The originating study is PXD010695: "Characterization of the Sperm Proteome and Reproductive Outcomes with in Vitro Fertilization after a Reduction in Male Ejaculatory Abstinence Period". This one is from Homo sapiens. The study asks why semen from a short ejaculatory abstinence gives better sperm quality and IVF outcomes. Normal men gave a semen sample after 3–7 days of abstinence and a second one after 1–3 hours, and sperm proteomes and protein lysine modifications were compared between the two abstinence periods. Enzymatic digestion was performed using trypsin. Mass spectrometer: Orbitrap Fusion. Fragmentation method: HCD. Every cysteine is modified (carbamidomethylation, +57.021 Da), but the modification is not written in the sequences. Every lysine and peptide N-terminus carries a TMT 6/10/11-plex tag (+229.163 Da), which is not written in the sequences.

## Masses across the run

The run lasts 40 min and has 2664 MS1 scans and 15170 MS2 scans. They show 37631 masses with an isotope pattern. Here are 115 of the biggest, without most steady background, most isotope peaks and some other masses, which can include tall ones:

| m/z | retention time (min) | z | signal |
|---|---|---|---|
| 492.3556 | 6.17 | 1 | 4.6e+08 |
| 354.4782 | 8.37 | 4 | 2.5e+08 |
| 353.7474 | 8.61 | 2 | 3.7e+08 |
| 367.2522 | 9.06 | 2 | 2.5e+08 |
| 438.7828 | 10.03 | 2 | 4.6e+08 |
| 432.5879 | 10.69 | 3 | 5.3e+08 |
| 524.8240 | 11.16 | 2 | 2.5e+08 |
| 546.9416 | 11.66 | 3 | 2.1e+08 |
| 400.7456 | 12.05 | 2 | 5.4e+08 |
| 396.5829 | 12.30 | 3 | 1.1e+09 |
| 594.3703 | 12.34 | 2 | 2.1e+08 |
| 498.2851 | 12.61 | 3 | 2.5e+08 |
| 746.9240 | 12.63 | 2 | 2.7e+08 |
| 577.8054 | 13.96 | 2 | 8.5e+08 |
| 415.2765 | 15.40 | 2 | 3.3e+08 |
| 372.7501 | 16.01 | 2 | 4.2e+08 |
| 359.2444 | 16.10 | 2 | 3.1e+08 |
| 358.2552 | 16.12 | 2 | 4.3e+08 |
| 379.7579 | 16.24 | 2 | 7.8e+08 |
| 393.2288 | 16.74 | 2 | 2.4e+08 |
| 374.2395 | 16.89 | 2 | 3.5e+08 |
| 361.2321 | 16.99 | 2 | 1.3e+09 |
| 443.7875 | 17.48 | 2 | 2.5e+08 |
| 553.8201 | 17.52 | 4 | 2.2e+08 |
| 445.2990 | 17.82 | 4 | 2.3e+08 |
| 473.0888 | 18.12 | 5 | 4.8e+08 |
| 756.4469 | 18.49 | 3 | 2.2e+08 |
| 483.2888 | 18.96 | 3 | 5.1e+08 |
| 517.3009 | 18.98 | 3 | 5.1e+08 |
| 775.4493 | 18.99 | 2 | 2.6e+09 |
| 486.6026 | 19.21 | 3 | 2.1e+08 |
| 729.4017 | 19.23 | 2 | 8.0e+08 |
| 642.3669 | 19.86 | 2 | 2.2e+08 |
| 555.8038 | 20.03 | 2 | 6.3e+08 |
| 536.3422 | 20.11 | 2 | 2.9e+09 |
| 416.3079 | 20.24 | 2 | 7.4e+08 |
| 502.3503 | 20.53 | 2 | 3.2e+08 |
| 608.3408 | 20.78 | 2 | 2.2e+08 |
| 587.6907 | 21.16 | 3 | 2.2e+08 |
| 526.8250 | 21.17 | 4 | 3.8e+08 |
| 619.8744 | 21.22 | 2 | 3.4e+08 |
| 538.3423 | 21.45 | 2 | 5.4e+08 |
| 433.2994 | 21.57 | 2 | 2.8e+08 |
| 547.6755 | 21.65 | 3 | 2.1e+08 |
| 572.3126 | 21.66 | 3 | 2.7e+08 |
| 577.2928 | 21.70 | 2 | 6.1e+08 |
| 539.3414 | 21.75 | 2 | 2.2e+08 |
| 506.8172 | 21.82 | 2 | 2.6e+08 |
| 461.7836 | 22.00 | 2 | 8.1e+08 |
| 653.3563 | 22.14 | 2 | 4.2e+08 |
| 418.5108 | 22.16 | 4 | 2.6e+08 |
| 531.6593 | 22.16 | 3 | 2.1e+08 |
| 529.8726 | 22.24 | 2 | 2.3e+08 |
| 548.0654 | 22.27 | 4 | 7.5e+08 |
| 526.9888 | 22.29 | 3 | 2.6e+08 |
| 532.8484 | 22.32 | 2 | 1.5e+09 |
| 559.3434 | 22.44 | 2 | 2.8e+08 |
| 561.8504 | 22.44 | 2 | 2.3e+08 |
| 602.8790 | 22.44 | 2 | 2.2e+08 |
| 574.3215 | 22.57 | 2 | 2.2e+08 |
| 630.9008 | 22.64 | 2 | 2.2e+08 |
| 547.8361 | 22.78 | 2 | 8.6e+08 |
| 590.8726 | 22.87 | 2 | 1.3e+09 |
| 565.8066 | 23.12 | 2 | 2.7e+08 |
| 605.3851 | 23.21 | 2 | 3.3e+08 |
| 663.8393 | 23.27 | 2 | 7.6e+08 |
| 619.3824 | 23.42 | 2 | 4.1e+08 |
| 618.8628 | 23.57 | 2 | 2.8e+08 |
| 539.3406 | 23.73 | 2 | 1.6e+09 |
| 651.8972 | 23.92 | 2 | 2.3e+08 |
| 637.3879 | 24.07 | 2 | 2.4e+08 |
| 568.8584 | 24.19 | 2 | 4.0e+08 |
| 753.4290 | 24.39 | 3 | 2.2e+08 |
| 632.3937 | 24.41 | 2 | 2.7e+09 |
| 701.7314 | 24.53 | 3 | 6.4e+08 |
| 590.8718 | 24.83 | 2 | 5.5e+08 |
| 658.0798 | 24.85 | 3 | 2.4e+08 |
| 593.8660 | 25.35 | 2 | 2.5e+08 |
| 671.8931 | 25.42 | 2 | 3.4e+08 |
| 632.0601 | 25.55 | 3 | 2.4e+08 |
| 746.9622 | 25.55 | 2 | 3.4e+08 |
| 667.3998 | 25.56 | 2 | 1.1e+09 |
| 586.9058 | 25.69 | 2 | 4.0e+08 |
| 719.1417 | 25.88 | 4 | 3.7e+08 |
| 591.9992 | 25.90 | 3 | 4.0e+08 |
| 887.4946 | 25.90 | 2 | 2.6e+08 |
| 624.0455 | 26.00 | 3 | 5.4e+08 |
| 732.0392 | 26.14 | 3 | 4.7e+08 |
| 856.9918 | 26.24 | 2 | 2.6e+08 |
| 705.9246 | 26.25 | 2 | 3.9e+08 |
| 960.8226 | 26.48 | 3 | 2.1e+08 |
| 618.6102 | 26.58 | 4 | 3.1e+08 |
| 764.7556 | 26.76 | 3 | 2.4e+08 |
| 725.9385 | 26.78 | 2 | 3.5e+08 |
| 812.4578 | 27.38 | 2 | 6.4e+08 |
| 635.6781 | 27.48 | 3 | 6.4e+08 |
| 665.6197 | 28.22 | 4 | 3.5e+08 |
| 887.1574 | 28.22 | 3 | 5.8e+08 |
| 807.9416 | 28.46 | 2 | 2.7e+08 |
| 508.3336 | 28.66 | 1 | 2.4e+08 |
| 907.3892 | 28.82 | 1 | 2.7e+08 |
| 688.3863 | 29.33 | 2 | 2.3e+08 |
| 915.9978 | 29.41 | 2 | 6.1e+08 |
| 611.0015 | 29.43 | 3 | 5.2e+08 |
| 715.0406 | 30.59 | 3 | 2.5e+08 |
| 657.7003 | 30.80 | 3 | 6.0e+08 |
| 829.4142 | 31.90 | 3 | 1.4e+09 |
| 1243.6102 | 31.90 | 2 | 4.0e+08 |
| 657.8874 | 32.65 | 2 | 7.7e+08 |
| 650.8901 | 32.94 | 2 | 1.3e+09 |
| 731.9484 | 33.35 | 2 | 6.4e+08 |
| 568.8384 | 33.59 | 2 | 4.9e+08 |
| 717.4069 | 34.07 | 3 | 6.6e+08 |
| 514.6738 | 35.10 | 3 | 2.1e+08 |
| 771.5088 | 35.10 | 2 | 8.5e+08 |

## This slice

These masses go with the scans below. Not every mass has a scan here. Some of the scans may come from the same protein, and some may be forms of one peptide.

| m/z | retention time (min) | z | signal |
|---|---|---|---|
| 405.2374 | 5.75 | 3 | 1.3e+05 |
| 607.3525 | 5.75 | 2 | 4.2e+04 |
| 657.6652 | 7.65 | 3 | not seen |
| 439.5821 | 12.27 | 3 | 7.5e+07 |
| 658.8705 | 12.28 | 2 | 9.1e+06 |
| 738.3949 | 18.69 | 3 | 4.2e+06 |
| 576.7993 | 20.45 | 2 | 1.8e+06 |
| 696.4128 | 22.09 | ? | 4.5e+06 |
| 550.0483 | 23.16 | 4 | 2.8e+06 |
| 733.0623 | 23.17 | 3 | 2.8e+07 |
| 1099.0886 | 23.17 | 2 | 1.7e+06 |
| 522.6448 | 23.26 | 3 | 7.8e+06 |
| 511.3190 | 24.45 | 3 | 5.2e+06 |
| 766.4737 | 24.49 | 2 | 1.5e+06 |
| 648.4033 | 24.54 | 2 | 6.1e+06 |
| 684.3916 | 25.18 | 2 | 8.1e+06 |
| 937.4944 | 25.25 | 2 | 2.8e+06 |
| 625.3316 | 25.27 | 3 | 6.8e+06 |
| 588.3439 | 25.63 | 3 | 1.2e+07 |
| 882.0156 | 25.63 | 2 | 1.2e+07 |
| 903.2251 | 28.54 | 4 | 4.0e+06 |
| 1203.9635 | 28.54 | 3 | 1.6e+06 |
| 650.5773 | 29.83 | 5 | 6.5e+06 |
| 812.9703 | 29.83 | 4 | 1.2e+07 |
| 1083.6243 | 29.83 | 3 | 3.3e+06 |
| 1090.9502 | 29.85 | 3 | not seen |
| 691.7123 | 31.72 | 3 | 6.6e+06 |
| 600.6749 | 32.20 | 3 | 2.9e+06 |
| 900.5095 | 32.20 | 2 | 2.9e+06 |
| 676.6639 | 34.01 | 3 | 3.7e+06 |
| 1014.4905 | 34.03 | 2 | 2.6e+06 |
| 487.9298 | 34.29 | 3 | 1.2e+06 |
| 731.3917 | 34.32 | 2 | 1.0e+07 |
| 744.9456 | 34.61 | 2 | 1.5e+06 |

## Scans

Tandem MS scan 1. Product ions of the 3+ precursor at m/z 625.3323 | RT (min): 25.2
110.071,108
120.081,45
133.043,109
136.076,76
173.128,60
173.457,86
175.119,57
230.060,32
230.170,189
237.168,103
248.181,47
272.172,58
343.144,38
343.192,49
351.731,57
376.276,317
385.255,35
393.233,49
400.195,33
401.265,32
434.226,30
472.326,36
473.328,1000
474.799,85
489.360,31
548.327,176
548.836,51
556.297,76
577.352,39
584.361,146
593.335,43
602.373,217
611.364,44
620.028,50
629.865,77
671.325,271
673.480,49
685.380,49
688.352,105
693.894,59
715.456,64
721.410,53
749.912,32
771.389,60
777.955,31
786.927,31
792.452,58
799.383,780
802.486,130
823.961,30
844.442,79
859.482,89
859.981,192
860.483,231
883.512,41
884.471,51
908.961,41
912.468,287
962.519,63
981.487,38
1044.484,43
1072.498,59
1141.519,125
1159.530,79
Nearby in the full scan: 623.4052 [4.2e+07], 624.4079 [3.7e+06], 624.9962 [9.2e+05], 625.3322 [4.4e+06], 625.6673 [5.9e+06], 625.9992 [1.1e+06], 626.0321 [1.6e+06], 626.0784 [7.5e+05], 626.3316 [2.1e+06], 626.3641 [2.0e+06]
Best candidate: YYDQICSIEPK
Reliability: firm
Interpreted peaks:
ion	m/z
y1 +K	376.276
y2 +P	473.328
y2++	237.168
y3 +E	602.373
y4 +I	715.456
y5 +S	802.486
y6 +C	962.519
b1 +Y	393.233
b2 +Y	556.297
b3 +D	671.325
b4 +Q	799.383
b5 +I	912.468
b6 +C	1072.498
b7 +S	1159.530
y3-H2O	584.361
y8-H2O++	593.335
b7-H2O	1141.519
a4	771.389
a5	884.471
imm(C(cam))	133.043
imm(Y)	136.076
cleaved tag	230.170

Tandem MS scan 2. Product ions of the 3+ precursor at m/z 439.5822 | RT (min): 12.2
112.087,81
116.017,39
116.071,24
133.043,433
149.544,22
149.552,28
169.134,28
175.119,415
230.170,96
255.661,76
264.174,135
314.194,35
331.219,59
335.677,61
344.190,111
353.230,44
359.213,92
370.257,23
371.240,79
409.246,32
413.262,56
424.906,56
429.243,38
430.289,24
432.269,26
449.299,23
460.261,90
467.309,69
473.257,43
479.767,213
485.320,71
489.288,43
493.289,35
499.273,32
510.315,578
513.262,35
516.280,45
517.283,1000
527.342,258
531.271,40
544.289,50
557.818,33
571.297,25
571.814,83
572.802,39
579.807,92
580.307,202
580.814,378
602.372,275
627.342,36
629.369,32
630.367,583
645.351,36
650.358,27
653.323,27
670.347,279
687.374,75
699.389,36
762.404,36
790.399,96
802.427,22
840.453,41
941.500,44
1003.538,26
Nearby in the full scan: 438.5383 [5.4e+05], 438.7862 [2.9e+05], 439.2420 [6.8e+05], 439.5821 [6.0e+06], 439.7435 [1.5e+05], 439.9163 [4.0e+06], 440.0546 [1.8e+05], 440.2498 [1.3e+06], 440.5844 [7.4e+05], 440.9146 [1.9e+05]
Best candidate: ETGICPVRR
Reliability: firm
Interpreted peaks:
ion	m/z
y1 +R	175.119
y2 +R	331.219
y3 +V	430.289
y4 +P	527.342
y4++	264.174
y5 +C	687.374
y5++	344.190
y7++ +GI	429.243
y8++ +T	479.767
b1 +E	359.213
b2 +T	460.261
b3 +G	517.283
b4 +I	630.367
b5 +C	790.399
b8++ +PVR	571.814
y2-NH3	314.194
y3-NH3	413.262
y4-NH3	510.315
y4-NH3++	255.661
y5-NH3	670.347
y5-NH3++	335.677
y7-NH3	840.453
y8-NH3	941.500
b3-H2O	499.273
a2	432.269
a3	489.288
a4	602.372
a5	762.404
internal PVR	353.230
internal CPVR	513.262
imm(R-NH3)	112.087
imm(C(cam))	133.043
cleaved tag	230.170

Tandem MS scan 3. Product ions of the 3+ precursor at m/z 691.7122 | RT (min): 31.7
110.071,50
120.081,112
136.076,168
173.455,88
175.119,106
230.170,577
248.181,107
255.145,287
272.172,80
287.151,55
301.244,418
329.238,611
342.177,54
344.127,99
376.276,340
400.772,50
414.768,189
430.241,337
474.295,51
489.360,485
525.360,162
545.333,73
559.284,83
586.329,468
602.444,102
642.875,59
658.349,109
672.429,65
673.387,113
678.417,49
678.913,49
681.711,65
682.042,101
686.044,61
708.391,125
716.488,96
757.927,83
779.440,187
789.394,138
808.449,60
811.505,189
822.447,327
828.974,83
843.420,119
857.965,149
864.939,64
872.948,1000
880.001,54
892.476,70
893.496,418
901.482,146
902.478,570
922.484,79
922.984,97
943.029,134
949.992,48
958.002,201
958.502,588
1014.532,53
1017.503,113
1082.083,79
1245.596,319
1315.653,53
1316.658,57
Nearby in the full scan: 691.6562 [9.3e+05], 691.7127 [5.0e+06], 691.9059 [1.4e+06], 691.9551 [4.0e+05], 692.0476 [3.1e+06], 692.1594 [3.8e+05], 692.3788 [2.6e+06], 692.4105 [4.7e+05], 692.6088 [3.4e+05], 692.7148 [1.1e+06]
Best candidate: VPVFRPMDLMVEASPR
Reliability: firm
Interpreted peaks:
ion	m/z
y1 +R	175.119
y2 +P	272.172
y4 +AS	430.241
y5 +E	559.284
y6 +V	658.349
y7 +M	789.394
y8 +L	902.478
y9 +D	1017.503
y11 +PM	1245.596
y15++	872.948
b1 +V	329.238
b3 +PV	525.360
b4 +F	672.429
b5++ +R	414.768
b8++ +PMD	586.329
b9++ +L	642.875
b10++ +M	708.391
b11++ +V	757.927
b12++ +E	822.447
b13++ +A	857.965
b14++ +S	901.482
y2-NH3	255.145
y3-NH3	342.177
b5-NH3	811.505
b14-H2O++	892.476
a1	301.244
internal PMD	344.127
imm(F)	120.081
cleaved tag	230.170

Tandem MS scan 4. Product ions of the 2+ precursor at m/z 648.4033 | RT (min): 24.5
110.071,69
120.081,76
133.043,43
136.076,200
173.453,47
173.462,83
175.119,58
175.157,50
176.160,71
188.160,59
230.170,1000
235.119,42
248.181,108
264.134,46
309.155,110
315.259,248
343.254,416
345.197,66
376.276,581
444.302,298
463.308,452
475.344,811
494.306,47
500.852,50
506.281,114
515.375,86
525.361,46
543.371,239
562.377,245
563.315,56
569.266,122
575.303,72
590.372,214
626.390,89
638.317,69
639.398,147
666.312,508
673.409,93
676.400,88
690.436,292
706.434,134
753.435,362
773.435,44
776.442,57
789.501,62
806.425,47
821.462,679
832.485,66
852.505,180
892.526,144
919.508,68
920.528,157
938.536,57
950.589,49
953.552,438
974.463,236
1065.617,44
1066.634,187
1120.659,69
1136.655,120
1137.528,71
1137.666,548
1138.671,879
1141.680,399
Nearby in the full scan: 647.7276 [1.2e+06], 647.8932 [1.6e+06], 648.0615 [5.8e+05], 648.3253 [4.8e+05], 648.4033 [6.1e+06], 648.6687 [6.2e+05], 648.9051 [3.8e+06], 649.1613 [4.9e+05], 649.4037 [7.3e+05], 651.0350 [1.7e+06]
Best candidate: LTVYDVK
Reliability: firm
Interpreted peaks:
ion	m/z
y1 +K	376.276
y2 +V	475.344
y3 +D	590.372
y4 +Y	753.435
y5 +V	852.505
y6 +T	953.552
b1 +L	343.254
b2 +T	444.302
b3 +V	543.371
b4 +Y	706.434
b5 +D	821.462
b6 +V	920.528
b3-H2O	525.361
a1	315.259
a3	515.375
p-H2O++	639.398
imm(Y)	136.076
cleaved tag	230.170

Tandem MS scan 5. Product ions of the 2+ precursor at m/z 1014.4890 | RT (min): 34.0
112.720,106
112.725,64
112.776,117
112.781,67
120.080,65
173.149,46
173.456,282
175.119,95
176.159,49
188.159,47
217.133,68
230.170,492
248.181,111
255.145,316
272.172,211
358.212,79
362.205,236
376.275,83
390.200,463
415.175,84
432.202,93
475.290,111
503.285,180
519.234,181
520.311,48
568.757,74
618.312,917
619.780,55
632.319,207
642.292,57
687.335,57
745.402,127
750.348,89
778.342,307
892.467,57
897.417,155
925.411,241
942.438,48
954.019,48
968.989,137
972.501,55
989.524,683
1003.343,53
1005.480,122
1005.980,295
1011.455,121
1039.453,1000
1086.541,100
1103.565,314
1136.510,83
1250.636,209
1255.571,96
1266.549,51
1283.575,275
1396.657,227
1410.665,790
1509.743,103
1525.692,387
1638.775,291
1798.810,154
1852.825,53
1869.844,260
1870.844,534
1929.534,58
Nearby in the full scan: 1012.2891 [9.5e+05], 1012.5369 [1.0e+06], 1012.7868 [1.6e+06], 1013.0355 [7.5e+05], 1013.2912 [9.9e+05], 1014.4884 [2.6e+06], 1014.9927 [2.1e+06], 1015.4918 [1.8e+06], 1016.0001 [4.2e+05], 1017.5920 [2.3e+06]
Best candidate: CLDCFNPFLLSCPR
Reliability: firm
Interpreted peaks:
ion	m/z
y1 +R	175.119
y2 +P	272.172
y3 +C	432.202
y4 +S	519.234
y5 +L	632.319
y6 +L	745.402
y7 +F	892.467
y8 +P	989.524
y9 +N	1103.565
y10 +F	1250.636
y11 +C	1410.665
y12 +D	1525.692
y13 +L	1638.775
b1 +C	390.200
b2 +L	503.285
b3 +D	618.312
b4 +C	778.342
b5 +F	925.411
b6 +N	1039.453
b7 +P	1136.510
b8 +F	1283.575
b9 +L	1396.657
b10 +L	1509.743
y2-NH3	255.145
y3-NH3	415.175
y8-NH3	972.501
y9-NH3	1086.541
b8-NH3	1266.549
a1	362.205
a2	475.290
a4	750.348
a5	897.417
a6	1011.455
a8	1255.571
p-H2O++	1005.480
p-NH3++	1005.980
internal PFL	358.212
imm(F)	120.080
cleaved tag	230.170

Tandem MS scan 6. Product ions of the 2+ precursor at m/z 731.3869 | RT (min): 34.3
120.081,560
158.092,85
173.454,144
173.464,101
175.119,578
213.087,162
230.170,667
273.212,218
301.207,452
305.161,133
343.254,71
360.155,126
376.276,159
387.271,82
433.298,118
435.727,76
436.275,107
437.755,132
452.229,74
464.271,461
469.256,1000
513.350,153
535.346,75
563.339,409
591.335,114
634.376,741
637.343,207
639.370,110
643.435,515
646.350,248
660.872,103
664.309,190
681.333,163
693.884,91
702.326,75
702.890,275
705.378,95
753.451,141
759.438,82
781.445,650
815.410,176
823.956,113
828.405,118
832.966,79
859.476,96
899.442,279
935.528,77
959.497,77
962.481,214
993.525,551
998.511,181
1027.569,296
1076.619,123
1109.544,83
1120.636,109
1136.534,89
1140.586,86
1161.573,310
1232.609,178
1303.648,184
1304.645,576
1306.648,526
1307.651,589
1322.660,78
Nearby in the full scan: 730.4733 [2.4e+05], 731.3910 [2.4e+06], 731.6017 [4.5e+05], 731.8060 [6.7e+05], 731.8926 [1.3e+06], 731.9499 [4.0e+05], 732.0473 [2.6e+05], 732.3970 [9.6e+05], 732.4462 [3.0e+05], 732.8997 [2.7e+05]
Best candidate: AYVAFPDFFR
Reliability: good
Interpreted peaks:
ion	m/z
y1 +R	175.119
y3 +FF	469.256
y5 +PD	681.333
y6 +F	828.405
y7 +A	899.442
y8 +V	998.511
y9 +Y	1161.573
b1 +A	301.207
b2 +Y	464.271
b3 +V	563.339
b4 +A	634.376
b5 +F	781.445
b7 +PD	993.525
b8 +F	1140.586
y1-NH3	158.092
y2-NH3	305.161
y3-NH3	452.229
y5-NH3	664.309
a1	273.212
a2	436.275
a3	535.346
a5	753.451
internal PD	213.087
internal FPD	360.155
imm(F)	120.081
cleaved tag	230.170
Probably mixed in: DFVNCSTLPALNLASWR (3+, m/z 731.72): b3 591.335, b4 705.378, y7 859.476, y9 1027.569

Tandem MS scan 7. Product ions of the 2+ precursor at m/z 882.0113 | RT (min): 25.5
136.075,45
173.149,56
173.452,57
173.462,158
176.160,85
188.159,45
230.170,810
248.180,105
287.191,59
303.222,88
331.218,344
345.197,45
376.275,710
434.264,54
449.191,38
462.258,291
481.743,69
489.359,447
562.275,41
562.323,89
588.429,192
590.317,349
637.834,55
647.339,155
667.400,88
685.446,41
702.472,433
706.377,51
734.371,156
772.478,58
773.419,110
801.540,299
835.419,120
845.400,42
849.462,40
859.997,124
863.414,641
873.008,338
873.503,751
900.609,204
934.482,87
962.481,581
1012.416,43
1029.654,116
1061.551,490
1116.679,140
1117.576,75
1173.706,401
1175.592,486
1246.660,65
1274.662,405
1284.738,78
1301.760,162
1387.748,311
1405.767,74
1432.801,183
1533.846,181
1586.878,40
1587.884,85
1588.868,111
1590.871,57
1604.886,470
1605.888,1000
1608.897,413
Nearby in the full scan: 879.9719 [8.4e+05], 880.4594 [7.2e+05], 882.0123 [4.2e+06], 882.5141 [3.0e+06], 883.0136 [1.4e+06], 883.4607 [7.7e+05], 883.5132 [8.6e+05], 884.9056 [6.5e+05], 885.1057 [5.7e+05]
Best candidate: TMQGSEVVNVLK
Reliability: firm
Interpreted peaks:
ion	m/z
y1 +K	376.275
y2 +L	489.359
y3 +V	588.429
y4 +N	702.472
y5 +V	801.540
y6 +V	900.609
y7 +E	1029.654
y8 +S	1116.679
y9 +G	1173.706
y10 +Q	1301.760
y11 +M	1432.801
b1 +T	331.218
b2 +M	462.258
b3 +Q	590.317
b4 +G	647.339
b5 +S	734.371
b6 +E	863.414
b7 +V	962.481
b8 +V	1061.551
b9 +N	1175.592
b10 +V	1274.662
b11 +L	1387.748
y4-NH3	685.446
y10-NH3	1284.738
b6-H2O	845.400
a1	303.222
a2	434.264
a3	562.323
a5	706.377
a6	835.419
a7	934.482
a10	1246.660
p-H2O++	873.008
p-NH3++	873.503
cleaved tag	230.170

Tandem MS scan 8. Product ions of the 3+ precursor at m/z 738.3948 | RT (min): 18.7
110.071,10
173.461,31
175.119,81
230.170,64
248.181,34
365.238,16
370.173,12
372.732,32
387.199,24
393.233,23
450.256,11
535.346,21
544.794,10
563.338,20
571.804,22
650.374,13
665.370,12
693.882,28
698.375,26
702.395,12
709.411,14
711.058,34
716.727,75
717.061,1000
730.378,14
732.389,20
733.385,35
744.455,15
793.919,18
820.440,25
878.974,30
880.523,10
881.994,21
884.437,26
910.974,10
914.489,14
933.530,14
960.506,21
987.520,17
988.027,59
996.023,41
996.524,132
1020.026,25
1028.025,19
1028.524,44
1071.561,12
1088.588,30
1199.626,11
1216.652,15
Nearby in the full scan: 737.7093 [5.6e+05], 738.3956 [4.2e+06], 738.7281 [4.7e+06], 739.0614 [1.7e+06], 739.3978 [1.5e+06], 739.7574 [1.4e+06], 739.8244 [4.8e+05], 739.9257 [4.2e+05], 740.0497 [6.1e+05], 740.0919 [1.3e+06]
Best candidate: YGISSM[+15.9949]IQSQEKPDR
Reliability: firm
Interpreted peaks:
ion	m/z
y1 +R	175.119
y3 +PD	387.199
y4 +K	744.455
y4++	372.732
y7 +SQE	1088.588
y7++	544.794
y8 +Q	1216.652
y9++ +I	665.370
y14++	910.974
b1 +Y	393.233
b2 +G	450.256
b3 +I	563.338
b4 +S	650.374
b6 +SM[+15.9949]	884.437
b14++	1020.026
y3-NH3	370.173
y7-NH3	1071.561
y8-NH3	1199.626
y10-NH3++	730.378
y14-CH4SO++	878.974
b6-CH4SO	820.440
b7-CH4SO	933.530
a1	365.238
a3	535.346
p-CH4SO+++	717.061
p-H2O+++	732.389
cleaved tag	230.170

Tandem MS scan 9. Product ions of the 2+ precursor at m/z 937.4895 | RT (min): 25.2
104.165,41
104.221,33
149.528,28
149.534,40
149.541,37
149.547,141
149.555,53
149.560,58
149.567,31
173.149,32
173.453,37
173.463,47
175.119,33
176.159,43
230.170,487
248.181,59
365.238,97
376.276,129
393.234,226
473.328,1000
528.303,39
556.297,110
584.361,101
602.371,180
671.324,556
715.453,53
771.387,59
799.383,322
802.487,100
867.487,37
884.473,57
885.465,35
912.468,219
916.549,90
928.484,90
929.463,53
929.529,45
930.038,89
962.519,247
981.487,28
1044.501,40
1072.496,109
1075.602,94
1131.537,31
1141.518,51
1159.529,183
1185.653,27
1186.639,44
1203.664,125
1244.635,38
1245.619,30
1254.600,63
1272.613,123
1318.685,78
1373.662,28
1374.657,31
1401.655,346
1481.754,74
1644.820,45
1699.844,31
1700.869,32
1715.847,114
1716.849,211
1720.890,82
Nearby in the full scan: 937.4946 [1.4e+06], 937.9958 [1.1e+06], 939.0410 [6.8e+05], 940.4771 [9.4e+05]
Same neutral mass as scan 1, in a different charge state and at about the same time. The peaks in common include scan 1's b6, b7, y1, y2, y3, y4, y5 and y6.
Best candidate: YYDQICSIEPK
Reliability: firm
Interpreted peaks:
ion	m/z
y1 +K	376.276
y2 +P	473.328
y3 +E	602.371
y4 +I	715.453
y5 +S	802.487
y6 +C	962.519
y7 +I	1075.602
y8 +Q	1203.664
y9 +D	1318.685
y10 +Y	1481.754
b1 +Y	393.234
b2 +Y	556.297
b3 +D	671.324
b4 +Q	799.383
b5 +I	912.468
b6 +C	1072.496
b7 +S	1159.529
b8 +I	1272.613
b9 +E	1401.655
y3-H2O	584.361
y8-H2O	1185.653
y8-NH3	1186.639
b7-H2O	1141.518
b8-H2O	1254.600
a1	365.238
a2	528.303
a4	771.387
a5	884.473
a6	1044.501
a7	1131.537
a9	1373.662
p-H2O++	928.484
cleaved tag	230.170
a9 13C	1374.657

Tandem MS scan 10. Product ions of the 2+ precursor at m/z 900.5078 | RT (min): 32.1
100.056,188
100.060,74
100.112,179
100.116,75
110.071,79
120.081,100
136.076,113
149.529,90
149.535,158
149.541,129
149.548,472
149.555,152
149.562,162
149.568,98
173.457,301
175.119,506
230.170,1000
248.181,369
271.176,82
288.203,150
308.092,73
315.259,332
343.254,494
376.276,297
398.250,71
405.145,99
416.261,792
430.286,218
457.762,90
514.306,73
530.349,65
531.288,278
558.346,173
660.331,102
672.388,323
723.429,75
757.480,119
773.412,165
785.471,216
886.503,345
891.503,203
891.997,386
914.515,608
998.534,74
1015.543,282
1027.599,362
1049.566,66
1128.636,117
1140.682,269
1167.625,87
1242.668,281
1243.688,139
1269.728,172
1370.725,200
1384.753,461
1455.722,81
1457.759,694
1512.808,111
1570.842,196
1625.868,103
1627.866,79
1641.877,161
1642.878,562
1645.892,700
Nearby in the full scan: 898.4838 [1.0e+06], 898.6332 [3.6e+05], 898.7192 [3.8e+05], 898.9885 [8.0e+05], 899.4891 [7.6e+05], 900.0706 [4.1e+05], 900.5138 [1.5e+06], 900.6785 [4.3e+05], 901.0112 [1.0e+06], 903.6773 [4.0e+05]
Best candidate: LSQNIEILEDQIR
Reliability: firm
Interpreted peaks:
ion	m/z
y1 +R	175.119
y2 +I	288.203
y3 +Q	416.261
y4 +D	531.288
y5 +E	660.331
y6 +L	773.412
y7 +I	886.503
y8 +E	1015.543
y10 +NI	1242.668
y11 +Q	1370.725
y12 +S	1457.759
b1 +L	343.254
b2 +S	430.286
b3 +Q	558.346
b4 +N	672.388
b5 +I	785.471
b6 +E	914.515
b7 +I	1027.599
b8 +L	1140.682
b9 +E	1269.728
b10 +D	1384.753
b11 +Q	1512.808
y2-NH3	271.176
y3-H2O	398.250
a1	315.259
a3	530.349
a5	757.480
p-H2O++	891.503
p-NH3++	891.997
cleaved tag	230.170

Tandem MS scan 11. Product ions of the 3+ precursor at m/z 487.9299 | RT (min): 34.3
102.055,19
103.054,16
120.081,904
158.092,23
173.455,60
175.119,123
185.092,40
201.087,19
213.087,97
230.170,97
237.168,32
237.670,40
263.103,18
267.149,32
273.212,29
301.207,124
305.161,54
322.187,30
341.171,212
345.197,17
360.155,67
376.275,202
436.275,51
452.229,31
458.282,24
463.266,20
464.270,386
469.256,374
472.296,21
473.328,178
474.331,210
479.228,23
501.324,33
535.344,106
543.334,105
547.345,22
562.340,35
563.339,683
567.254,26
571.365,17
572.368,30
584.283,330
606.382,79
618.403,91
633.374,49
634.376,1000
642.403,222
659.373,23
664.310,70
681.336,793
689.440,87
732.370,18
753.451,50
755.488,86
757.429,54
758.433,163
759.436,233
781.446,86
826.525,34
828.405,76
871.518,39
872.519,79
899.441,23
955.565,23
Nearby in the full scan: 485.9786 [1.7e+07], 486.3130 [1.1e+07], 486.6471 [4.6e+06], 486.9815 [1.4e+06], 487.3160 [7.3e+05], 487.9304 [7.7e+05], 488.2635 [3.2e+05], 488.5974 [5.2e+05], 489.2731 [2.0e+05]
The same neutral mass as scan 6, in a different charge state and at about the same time. The peaks in common include scan 6's b3, b4, b5, y1, y3, y5, y6 and y7.
Best candidate: AYVAFPDFFR
Reliability: firm
Interpreted peaks:
ion	m/z
y1 +R	175.119
y2 +F	322.187
y3 +F	469.256
y4 +D	584.283
y5 +P	681.336
y5++	341.171
y6 +F	828.405
y7 +A	899.441
b1 +A	301.207
b2 +Y	464.270
b3 +V	563.339
b4 +A	634.376
b5 +F	781.446
y1-NH3	158.092
y2-NH3	305.161
y3-NH3	452.229
y4-NH3	567.254
y5-NH3	664.310
a1	273.212
a2	436.275
a3	535.344
a4	606.382
a5	753.451
internal PD-CO	185.092
internal PD	213.087
internal DF	263.103
internal FPD	360.155
imm(F)	120.081
cleaved tag	230.170

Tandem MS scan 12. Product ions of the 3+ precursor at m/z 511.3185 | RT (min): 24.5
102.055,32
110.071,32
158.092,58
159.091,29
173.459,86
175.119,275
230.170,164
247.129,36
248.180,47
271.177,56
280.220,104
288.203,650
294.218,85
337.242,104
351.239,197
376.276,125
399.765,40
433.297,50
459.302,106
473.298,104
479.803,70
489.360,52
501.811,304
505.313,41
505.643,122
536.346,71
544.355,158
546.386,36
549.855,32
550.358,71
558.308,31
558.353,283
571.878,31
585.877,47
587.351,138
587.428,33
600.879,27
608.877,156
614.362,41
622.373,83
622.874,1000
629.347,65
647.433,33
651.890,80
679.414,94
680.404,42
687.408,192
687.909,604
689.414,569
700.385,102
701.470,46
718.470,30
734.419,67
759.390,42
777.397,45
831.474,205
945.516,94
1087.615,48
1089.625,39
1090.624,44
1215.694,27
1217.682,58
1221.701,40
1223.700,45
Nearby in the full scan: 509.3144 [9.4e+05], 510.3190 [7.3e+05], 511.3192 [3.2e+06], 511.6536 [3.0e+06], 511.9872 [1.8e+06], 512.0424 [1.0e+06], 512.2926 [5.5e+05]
Best candidate: KNPFGIEIR
Reliability: firm
Interpreted peaks:
ion	m/z
y1 +R	175.119
y2 +I	288.203
y5 +GIE	587.351
y6 +F	734.419
y7 +P	831.474
y8 +N	945.516
b1 +K	587.428
b1++	294.218
b2 +N	701.470
b2++	351.239
b3++ +P	399.765
b4++ +F	473.298
b5++ +G	501.811
b6++ +I	558.353
b7++ +E	622.874
b8++ +I	679.414
y1-NH3	158.092
y2-NH3	271.177
b7-NH3++	614.362
p-H2O+++	505.313
p-NH3+++	505.643
imm(E)	102.055
cleaved tag	230.170

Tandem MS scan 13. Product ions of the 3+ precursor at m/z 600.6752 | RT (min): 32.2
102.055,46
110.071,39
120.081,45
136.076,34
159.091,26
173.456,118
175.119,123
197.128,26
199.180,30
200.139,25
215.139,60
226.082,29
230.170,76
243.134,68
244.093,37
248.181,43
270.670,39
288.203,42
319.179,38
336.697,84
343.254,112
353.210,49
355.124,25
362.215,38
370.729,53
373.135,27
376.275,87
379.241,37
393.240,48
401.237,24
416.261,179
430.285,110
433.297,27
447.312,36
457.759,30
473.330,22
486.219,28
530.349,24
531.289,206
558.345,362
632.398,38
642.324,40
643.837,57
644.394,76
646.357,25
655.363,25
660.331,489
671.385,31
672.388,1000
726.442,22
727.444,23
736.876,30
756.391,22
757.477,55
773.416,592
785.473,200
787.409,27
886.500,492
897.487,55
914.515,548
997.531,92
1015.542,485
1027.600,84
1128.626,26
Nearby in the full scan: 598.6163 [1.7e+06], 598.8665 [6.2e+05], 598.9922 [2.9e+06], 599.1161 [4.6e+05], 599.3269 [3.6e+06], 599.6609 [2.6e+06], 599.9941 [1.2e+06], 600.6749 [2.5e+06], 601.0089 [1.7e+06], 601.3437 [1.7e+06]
Same neutral mass as scan 10, at another charge and at about the same time. Shared peaks include that scan's y1, y2, y3, y4, y5, y6, y7 and y8.
Best candidate: LSQNIEILEDQIR
Reliability: firm
Interpreted peaks:
ion	m/z
y1 +R	175.119
y2 +I	288.203
y3 +Q	416.261
y4 +D	531.289
y5 +E	660.331
y6 +L	773.416
y7 +I	886.500
y8 +E	1015.542
y9 +I	1128.626
b1 +L	343.254
b2 +S	430.285
b3 +Q	558.345
b4 +N	672.388
b5 +I	785.473
b6 +E	914.515
b7 +I	1027.600
y5-H2O	642.324
y6-NH3	756.391
y8-H2O	997.531
b4-NH3	655.363
b6-NH3	897.487
a3	530.349
a4	644.394
a5	757.477
internal IE-CO	215.139
internal IE	243.134
internal DQ	244.093
internal EDQ-H2O	355.124
internal EDQ	373.135
internal LEDQ	486.219
imm(E)	102.055
cleaved tag	230.170

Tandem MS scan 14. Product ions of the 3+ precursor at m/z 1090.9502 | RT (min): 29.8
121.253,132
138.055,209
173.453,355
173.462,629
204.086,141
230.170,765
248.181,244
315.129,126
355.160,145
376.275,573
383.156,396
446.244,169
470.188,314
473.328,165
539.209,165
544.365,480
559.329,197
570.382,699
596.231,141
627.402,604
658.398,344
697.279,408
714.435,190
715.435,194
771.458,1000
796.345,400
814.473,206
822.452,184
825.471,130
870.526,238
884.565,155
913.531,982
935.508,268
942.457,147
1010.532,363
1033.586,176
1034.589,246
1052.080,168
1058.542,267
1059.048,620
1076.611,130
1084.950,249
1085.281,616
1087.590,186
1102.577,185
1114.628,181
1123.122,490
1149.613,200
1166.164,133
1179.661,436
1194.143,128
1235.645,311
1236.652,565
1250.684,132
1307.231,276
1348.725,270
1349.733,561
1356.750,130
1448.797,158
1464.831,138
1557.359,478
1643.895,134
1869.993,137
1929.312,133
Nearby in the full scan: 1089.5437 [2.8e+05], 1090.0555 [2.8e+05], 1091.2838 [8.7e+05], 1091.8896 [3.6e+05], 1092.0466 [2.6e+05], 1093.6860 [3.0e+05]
Best candidate: DTIVLLCKPEPELNAAIPSANPAK with a sodium ion in place of a proton (+21.982 Da) (unlocalised)
Reliability: good
Interpreted peaks:
ion	m/z
y1 +K	376.275
y3 +PA	544.365
y7	913.531
y14	1643.895
y14++	822.452
y16 +PE	1869.993
y16++	935.508
y18++ +CK	1194.143
y19++ +L	1250.684
y21++ +VL	1356.750
b2 +DT	446.244
b3 +I	559.329
b4 +V	658.398
b6 +LL	884.565
b10++	814.473
b14++	1052.080
b15++ +A	1087.590
b16++ +A	1123.122
b17++ +I	1179.661
b20++ +PSA	1307.231
p-H2O+++	1084.950
p-NH3+++	1085.281
cleaved tag	230.170

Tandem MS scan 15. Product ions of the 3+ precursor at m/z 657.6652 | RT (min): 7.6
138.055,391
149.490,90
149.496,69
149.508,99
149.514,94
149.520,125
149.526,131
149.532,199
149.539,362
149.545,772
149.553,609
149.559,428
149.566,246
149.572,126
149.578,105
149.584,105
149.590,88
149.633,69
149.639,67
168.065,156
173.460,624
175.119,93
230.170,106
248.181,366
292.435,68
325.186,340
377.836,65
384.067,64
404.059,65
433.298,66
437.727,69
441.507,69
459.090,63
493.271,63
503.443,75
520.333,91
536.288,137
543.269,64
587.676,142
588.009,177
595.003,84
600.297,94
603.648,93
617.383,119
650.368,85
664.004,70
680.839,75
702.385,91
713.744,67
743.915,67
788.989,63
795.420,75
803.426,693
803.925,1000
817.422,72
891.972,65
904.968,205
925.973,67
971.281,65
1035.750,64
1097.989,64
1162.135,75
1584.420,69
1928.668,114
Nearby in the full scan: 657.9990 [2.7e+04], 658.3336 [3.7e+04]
Best candidate: unassigned

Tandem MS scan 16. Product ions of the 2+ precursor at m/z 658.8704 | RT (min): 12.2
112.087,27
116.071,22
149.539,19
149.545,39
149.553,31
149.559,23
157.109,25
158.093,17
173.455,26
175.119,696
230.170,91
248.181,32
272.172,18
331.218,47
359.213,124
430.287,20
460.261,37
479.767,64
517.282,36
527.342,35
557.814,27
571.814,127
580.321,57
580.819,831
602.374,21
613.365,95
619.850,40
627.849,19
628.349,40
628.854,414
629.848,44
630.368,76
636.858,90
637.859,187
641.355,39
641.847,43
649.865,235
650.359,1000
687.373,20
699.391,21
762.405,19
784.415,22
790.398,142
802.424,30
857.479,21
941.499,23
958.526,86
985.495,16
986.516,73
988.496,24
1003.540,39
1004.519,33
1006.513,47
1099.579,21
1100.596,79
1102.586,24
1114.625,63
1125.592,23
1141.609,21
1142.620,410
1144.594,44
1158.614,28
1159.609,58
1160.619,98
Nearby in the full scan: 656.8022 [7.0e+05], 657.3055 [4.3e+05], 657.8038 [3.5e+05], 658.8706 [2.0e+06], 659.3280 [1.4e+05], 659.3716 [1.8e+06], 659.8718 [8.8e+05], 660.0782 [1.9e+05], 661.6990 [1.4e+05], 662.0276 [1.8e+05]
Same neutral mass as scan 2, in a different charge state and at about the same time. The peaks in common include that scan's b5, b8++, y1, y2, y3, y4, y5 and y8++.
Best candidate: ETGICPVRR
Reliability: firm
Interpreted peaks:
ion	m/z
y1 +R	175.119
y2 +R	331.218
y3 +V	430.287
y4 +P	527.342
y5 +C	687.373
y7 +GI	857.479
y8 +T	958.526
y8++	479.767
b1 +E	359.213
b2 +T	460.261
b3 +G	517.282
b4 +I	630.368
b5 +C	790.398
b7 +PV	986.516
b8 +R	1142.620
b8++	571.814
y1-H2O	157.109
y1-NH3	158.093
y8-NH3	941.499
b8-NH3	1125.592
a4	602.374
a5	762.405
a8	1114.625
p-H2O++	649.865
p-NH3++	650.359
imm(R-NH3)	112.087
cleaved tag	230.170

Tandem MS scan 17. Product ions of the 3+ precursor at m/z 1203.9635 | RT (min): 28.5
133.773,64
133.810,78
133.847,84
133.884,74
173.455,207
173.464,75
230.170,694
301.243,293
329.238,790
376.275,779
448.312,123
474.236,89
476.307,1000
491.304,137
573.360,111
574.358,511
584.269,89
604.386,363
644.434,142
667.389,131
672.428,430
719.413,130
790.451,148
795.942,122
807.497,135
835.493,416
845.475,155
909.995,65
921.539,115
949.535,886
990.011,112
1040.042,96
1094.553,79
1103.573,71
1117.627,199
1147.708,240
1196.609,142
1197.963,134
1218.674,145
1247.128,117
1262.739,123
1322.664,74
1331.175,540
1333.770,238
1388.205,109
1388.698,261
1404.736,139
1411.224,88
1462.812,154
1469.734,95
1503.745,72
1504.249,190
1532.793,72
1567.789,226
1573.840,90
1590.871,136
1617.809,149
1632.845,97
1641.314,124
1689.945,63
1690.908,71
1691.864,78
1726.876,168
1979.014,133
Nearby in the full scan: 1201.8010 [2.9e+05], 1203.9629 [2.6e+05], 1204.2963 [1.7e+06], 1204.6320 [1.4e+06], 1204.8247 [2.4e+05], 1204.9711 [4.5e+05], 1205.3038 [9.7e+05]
Best candidate: VFPVYNPATGEQVCEVQEADKADIDK
Reliability: firm
Interpreted peaks:
ion	m/z
y1 +K	376.275
y2 +D	491.304
y3 +I	604.386
y4 +D	719.413
y5 +A	790.451
y6 +K	1147.708
y6++	574.358
y7 +D	1262.739
y8 +A	1333.770
y8++	667.389
y9 +E	1462.812
y10 +Q	1590.871
y10++	795.942
y11 +V	1689.945
y11++	845.475
y12++ +E	909.995
y13 +C	1979.014
y13++	990.011
y15++ +QV	1103.573
y17++ +GE	1196.609
y18++ +T	1247.128
y20++ +PA	1331.175
y21++ +N	1388.205
y22++ +Y	1469.734
y24++ +PV	1567.789
y25++ +F	1641.314
y25+++	1094.553
b1 +V	329.238
b2 +F	476.307
b3 +P	573.360
b4 +V	672.428
b5 +Y	835.493
b6 +N	949.535
b8 +PA	1117.627
b9 +T	1218.674
b11 +GE	1404.736
b12 +Q	1532.793
b23++	1503.745
b25++ +ID	1617.809
y10-NH3	1573.840
y20-NH3++	1322.664
a1	301.243
a2	448.312
a4	644.434
a5	807.497
a6	921.539
p-H2O+++	1197.963
internal PVYN	474.236
internal PATGEQ	584.269
cleaved tag	230.170
y21++ 13C	1388.698
b23++ 13C	1504.249

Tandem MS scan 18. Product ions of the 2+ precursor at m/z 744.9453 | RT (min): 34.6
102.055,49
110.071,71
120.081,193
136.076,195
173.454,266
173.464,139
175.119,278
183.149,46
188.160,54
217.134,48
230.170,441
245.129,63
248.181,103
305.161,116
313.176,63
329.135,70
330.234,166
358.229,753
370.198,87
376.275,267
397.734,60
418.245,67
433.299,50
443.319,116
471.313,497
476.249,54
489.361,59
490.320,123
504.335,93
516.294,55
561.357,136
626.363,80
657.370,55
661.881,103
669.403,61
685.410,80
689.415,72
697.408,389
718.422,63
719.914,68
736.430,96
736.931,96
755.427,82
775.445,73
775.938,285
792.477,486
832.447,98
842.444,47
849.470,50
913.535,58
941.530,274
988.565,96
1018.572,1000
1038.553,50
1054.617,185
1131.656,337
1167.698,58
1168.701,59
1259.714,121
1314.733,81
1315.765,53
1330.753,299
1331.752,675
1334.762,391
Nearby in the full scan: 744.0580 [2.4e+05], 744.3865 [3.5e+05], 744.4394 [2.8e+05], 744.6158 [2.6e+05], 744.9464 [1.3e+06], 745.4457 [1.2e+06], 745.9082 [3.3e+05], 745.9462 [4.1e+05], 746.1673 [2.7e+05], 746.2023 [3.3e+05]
Best candidate: QLPEPFILFR
Reliability: firm
Interpreted peaks:
ion	m/z
y1 +R	175.119
y6	792.477
y8 +PE	1018.572
y9 +L	1131.656
b1 +Q	358.229
b2 +L	471.313
b4 +PE	697.408
b6 +PF	941.530
b7 +I	1054.617
b8 +L	1167.698
y2-NH3	305.161
y3-NH3	418.245
y6-NH3	775.445
a1	330.234
a2	443.319
a6	913.535
p-NH3++	736.430
internal PF-CO	217.134
internal PF	245.129
imm(E)	102.055
imm(F)	120.081
cleaved tag	230.170
p-NH3++ 13C	736.931
b8 13C	1168.701

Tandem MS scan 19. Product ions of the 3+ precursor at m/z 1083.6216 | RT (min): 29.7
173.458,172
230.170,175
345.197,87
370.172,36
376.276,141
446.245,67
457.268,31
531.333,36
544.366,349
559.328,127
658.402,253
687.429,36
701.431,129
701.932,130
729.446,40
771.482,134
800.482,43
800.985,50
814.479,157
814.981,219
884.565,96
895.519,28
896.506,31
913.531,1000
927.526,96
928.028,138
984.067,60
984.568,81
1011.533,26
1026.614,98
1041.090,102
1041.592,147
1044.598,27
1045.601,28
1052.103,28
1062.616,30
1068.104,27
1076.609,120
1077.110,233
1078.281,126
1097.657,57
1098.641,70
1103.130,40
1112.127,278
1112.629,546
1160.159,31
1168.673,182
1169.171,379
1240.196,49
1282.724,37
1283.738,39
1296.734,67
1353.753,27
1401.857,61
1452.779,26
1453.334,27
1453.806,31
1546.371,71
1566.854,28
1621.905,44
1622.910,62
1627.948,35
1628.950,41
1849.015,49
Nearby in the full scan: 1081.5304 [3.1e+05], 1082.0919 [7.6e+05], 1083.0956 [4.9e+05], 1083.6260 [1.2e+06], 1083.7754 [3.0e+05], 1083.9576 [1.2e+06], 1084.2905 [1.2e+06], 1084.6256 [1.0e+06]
Against scan 14, this peptide measures about 21.99 Da lighter. Recurring here: scan 14's b2, b3, b4, b6, b10++, y1, y3 and y7. Shifted by that mass, divided by the ion's charge: scan 14's b14++ to 1041.090, b15++ to 1076.609, b16++ to 1112.127, y14 to 1621.905.
Best candidate: DTIVLLCKPEPELNAAIPSANPAK
Reliability: firm
Interpreted peaks:
ion	m/z
y1 +K	376.276
y3 +PA	544.366
y5 +AN	729.446
y7 +PS	913.531
y7++	457.268
y8 +I	1026.614
y9 +A	1097.657
y11 +NA	1282.724
y14 +PEL	1621.905
y17++ +KPE	1103.130
b1 +D	345.197
b2 +T	446.245
b3 +I	559.328
b4 +V	658.402
b5 +L	771.482
b6 +L	884.565
b7 +C	1044.598
b8 +K	1401.857
b8++	701.431
b10 +PE	1627.948
b10++	814.479
b12++ +PE	927.526
b13++ +L	984.067
b14++ +N	1041.090
b15++ +A	1076.609
b16++ +A	1112.127
y7-H2O	895.519
y7-NH3	896.506
b15-NH3++	1068.104
b17-NH3++	1160.159
a3	531.333
internal PSAN	370.172
cleaved tag	230.170
b8++ 13C	701.932
b10++ 13C	814.981
b12++ 13C	928.028
b13++ 13C	984.568
b14++ 13C	1041.592
b7 13C	1045.601
b15++ 13C	1077.110
b16++ 13C	1112.629
y11 13C	1283.738
y14 13C	1622.910
b10 13C	1628.950

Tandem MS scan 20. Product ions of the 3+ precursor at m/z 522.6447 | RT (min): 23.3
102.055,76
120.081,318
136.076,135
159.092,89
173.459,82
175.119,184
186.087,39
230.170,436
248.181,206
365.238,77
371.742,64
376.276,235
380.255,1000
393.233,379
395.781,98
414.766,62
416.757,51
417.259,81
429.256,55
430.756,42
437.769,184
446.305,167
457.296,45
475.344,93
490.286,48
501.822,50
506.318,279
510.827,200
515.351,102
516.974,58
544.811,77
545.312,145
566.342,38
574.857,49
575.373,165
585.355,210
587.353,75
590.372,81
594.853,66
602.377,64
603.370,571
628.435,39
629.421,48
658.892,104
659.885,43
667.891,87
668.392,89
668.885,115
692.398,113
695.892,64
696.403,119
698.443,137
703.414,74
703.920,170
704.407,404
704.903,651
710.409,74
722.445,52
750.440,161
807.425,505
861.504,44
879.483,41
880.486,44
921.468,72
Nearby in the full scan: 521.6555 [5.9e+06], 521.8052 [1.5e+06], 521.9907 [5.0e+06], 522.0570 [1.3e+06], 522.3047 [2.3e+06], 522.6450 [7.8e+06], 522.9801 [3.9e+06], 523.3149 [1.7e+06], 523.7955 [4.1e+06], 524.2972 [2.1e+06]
Best candidate: YLWN[+0.9840]NIKR
Reliability: good
Interpreted peaks:
ion	m/z
y1 +R	175.119
y4++ +NIK	380.255
y5++ +N[+0.9840]	437.769
y7++ +LW	587.353
b1 +Y	393.233
b2 +L	506.318
b3 +W	692.398
b4 +N[+0.9840]	807.425
b5 +N	921.468
b7++ +IK	696.403
y2-NH3	515.351
y3-NH3	628.435
y4-NH3++	371.742
y5-NH3++	429.256
a1	365.238
p-NH3+++	516.974
imm(Y)	136.076
imm(W)	159.092
cleaved tag	230.170

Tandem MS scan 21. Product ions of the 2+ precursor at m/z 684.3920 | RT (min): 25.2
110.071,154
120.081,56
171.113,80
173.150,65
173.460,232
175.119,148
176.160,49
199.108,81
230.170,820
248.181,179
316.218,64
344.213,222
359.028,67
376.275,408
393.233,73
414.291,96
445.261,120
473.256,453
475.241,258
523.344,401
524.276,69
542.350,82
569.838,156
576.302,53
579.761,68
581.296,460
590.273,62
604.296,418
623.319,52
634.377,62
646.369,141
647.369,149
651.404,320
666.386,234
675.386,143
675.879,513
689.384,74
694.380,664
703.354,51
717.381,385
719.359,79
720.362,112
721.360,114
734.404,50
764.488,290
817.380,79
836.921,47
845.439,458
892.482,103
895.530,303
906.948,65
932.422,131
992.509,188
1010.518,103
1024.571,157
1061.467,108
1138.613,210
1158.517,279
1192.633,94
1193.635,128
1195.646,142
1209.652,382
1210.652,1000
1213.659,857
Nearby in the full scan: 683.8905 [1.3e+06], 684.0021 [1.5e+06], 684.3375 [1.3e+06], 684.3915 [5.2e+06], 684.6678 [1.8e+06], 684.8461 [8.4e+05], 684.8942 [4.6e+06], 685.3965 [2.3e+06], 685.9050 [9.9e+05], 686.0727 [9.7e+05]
Best candidate: NEMLQFK
Reliability: firm
Interpreted peaks:
ion	m/z
y1 +K	376.275
y2 +F	523.344
y3 +Q	651.404
y4 +L	764.488
y5 +M	895.530
y6 +E	1024.571
b1 +N	344.213
b2 +E	473.256
b3 +M	604.296
b4 +L	717.381
b5 +Q	845.439
b6 +F	992.509
y3-NH3	634.377
a1	316.218
a2	445.261
a3	576.302
a4	689.384
p-H2O++	675.386
p-NH3++	675.879
imm(F)	120.081
cleaved tag	230.170
Probably mixed in: YMGLPTPEDNLDHYR (3+, m/z 684.00): y1 175.119, y3 475.241, b2 524.276, b3 581.296, y4 590.273, b4 694.380, y5 703.354, b6 892.482, y7 932.422, y8 1061.467, y9 1158.517

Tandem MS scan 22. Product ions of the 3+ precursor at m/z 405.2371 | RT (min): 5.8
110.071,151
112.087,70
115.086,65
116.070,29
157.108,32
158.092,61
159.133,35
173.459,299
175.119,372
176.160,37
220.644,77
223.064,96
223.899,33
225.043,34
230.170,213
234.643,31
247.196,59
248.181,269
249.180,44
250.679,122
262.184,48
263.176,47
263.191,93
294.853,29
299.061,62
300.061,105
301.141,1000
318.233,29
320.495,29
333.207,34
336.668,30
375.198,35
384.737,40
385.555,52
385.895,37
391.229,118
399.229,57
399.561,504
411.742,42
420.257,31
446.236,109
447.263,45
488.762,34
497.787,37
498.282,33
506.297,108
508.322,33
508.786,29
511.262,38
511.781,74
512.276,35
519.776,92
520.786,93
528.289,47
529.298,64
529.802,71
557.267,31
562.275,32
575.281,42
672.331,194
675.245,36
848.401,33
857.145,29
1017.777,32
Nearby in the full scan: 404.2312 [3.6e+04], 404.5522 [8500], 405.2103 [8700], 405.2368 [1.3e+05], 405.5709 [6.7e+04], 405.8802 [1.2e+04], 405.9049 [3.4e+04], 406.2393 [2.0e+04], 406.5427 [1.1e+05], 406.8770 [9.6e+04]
Best candidate: RRPEAAER
Reliability: firm
Interpreted peaks:
ion	m/z
y1 +R	175.119
y3 +AE	375.198
y4 +A	446.236
y5 +E	575.281
y6 +P	672.331
y6++	336.668
b4++	384.737
b5++ +A	420.257
y1-H2O	157.108
y1-NH3	158.092
y5-H2O	557.267
b2-NH3++	263.176
b5-NH3++	411.742
b6-NH3++	447.263
b7-NH3++	511.781
p-H2O+++	399.229
p-NH3+++	399.561
imm(R-NH3)	112.087
cleaved tag	230.170

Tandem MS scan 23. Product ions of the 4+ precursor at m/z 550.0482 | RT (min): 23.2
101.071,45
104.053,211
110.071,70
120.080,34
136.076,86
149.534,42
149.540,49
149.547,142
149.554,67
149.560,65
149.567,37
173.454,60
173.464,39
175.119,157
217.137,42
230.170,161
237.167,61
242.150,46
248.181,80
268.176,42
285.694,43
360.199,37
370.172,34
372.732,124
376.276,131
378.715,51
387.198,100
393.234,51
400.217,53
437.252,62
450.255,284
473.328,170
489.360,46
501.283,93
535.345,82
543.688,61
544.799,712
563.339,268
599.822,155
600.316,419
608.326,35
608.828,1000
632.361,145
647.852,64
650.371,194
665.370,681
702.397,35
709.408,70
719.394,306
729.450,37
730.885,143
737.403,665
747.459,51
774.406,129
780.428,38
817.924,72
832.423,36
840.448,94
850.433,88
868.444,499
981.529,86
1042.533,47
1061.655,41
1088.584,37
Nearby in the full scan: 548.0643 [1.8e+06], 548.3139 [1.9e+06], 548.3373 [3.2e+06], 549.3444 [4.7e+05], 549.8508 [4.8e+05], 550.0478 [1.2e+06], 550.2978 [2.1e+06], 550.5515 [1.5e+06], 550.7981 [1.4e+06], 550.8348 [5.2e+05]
Compared with scan 8, this peptide measures about 16.00 Da lighter. Recurring here: that scan's b3, b4, y1, y3, y4++, y7, y7++ and y9++. Shifted by that mass: that scan's b6 to 868.444.
Best candidate: YGISSMIQSQEKPDR
Reliability: firm
Interpreted peaks:
ion	m/z
y1 +R	175.119
y3 +PD	387.198
y4++ +K	372.732
y5++ +E	437.252
y6++ +Q	501.283
y7 +S	1088.584
y7++	544.799
y8++ +Q	608.828
y9++ +I	665.370
y10++ +M	730.885
y11++ +S	774.406
y12++ +S	817.924
b1 +Y	393.234
b2 +G	450.255
b3 +I	563.339
b4 +S	650.371
b5 +S	737.403
b6 +M	868.444
b7 +I	981.529
y3-NH3	370.172
y8-H2O++	599.822
y8-NH3++	600.316
b4-H2O	632.361
b5-H2O	719.394
b6-H2O	850.433
a3	535.345
a5	709.408
a6	840.448
internal IQ	242.150
internal SQEK	702.397
imm(Q)	101.071
imm(M)	104.053
imm(Y)	136.076
cleaved tag	230.170

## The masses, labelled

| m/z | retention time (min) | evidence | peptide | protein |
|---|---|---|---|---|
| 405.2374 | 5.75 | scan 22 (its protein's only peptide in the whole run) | RRPEAAER | FBXW8 (rests on one peptide) |
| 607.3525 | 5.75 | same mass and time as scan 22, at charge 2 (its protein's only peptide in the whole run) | RRPEAAER | FBXW8 (rests on one peptide) |
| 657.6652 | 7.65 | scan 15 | no label | - |
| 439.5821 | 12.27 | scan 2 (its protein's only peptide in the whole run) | ETGICPVRR | DNALI1 (rests on one peptide) |
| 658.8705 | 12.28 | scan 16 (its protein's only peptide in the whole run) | ETGICPVRR | DNALI1 (rests on one peptide) |
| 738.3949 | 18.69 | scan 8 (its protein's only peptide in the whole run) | YGISSM[+15.9949]IQSQEKPDR | DARS1 (rests on one peptide) |
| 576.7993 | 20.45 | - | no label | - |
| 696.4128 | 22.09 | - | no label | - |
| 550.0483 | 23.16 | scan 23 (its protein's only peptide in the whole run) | YGISSMIQSQEKPDR | DARS1 (rests on one peptide) |
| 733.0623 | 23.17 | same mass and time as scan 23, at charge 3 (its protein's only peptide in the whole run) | YGISSMIQSQEKPDR | DARS1 (rests on one peptide) |
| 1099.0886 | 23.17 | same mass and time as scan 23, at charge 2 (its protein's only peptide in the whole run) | YGISSMIQSQEKPDR | DARS1 (rests on one peptide) |
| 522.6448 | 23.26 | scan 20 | YLWN[+0.9840]NIKR | CAPNS1 |
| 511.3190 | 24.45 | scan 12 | KNPFGIEIR | MGAM |
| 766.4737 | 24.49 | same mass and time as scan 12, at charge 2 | KNPFGIEIR | MGAM |
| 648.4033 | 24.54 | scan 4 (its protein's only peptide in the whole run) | LTVYDVK | INPP4B (rests on one peptide) |
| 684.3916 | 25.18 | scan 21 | NEMLQFK | MGAM |
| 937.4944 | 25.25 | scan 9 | YYDQICSIEPK | PDCD6IP |
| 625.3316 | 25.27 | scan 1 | YYDQICSIEPK | PDCD6IP |
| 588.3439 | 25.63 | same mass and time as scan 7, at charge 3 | TMQGSEVVNVLK | PDCD6IP |
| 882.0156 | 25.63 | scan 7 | TMQGSEVVNVLK | PDCD6IP |
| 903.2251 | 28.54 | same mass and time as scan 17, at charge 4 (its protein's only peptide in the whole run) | VFPVYNPATGEQVCEVQEADKADIDK | ALDH1A2 (rests on one peptide) |
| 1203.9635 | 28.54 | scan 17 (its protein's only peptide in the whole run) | VFPVYNPATGEQVCEVQEADKADIDK | ALDH1A2 (rests on one peptide) |
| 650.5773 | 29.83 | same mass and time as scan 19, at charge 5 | DTIVLLCKPEPELNAAIPSANPAK | PDCD6IP |
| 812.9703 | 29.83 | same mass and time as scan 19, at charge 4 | DTIVLLCKPEPELNAAIPSANPAK | PDCD6IP |
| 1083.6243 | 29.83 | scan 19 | DTIVLLCKPEPELNAAIPSANPAK | PDCD6IP |
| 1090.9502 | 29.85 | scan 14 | DTIVLLCKPEPELNAAIPSANPAK and a sodium ion in place of a proton (+21.982 Da), position not fixed by the fragments | PDCD6IP |
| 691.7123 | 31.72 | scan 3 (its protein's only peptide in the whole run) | VPVFRPMDLMVEASPR | PPP2R2A (rests on one peptide) |
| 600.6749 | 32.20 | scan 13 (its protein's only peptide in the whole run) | LSQNIEILEDQIR | FAM81B (rests on one peptide) |
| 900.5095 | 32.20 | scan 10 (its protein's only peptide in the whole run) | LSQNIEILEDQIR | FAM81B (rests on one peptide) |
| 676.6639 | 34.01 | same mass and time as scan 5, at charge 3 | CLDCFNPFLLSCPR | PLA1A |
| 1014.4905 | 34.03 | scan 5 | CLDCFNPFLLSCPR | PLA1A |
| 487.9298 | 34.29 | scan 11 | AYVAFPDFFR | MGAM (or a close relative) |
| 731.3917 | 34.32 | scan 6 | AYVAFPDFFR | MGAM (or a close relative) |
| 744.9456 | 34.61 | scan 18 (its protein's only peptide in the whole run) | QLPEPFILFR | ARHGAP29 (rests on one peptide) |

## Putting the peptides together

- Scans 1, 7, 9, 14 and 19: 3 peptides of Programmed cell death 6-interacting protein (PDCD6IP, Q8WUM4). These scans cover residues 71-81 and 518-553 of its 868 residues.
- Scans 6, 11, 12 and 21: 3 peptides of Maltase-glucoamylase (MGAM, O43451). These scans cover residues 1047-1053, 1089-1097 and 1378-1387 of its 2753 residues. 1 of the peptides could also come from a close relative.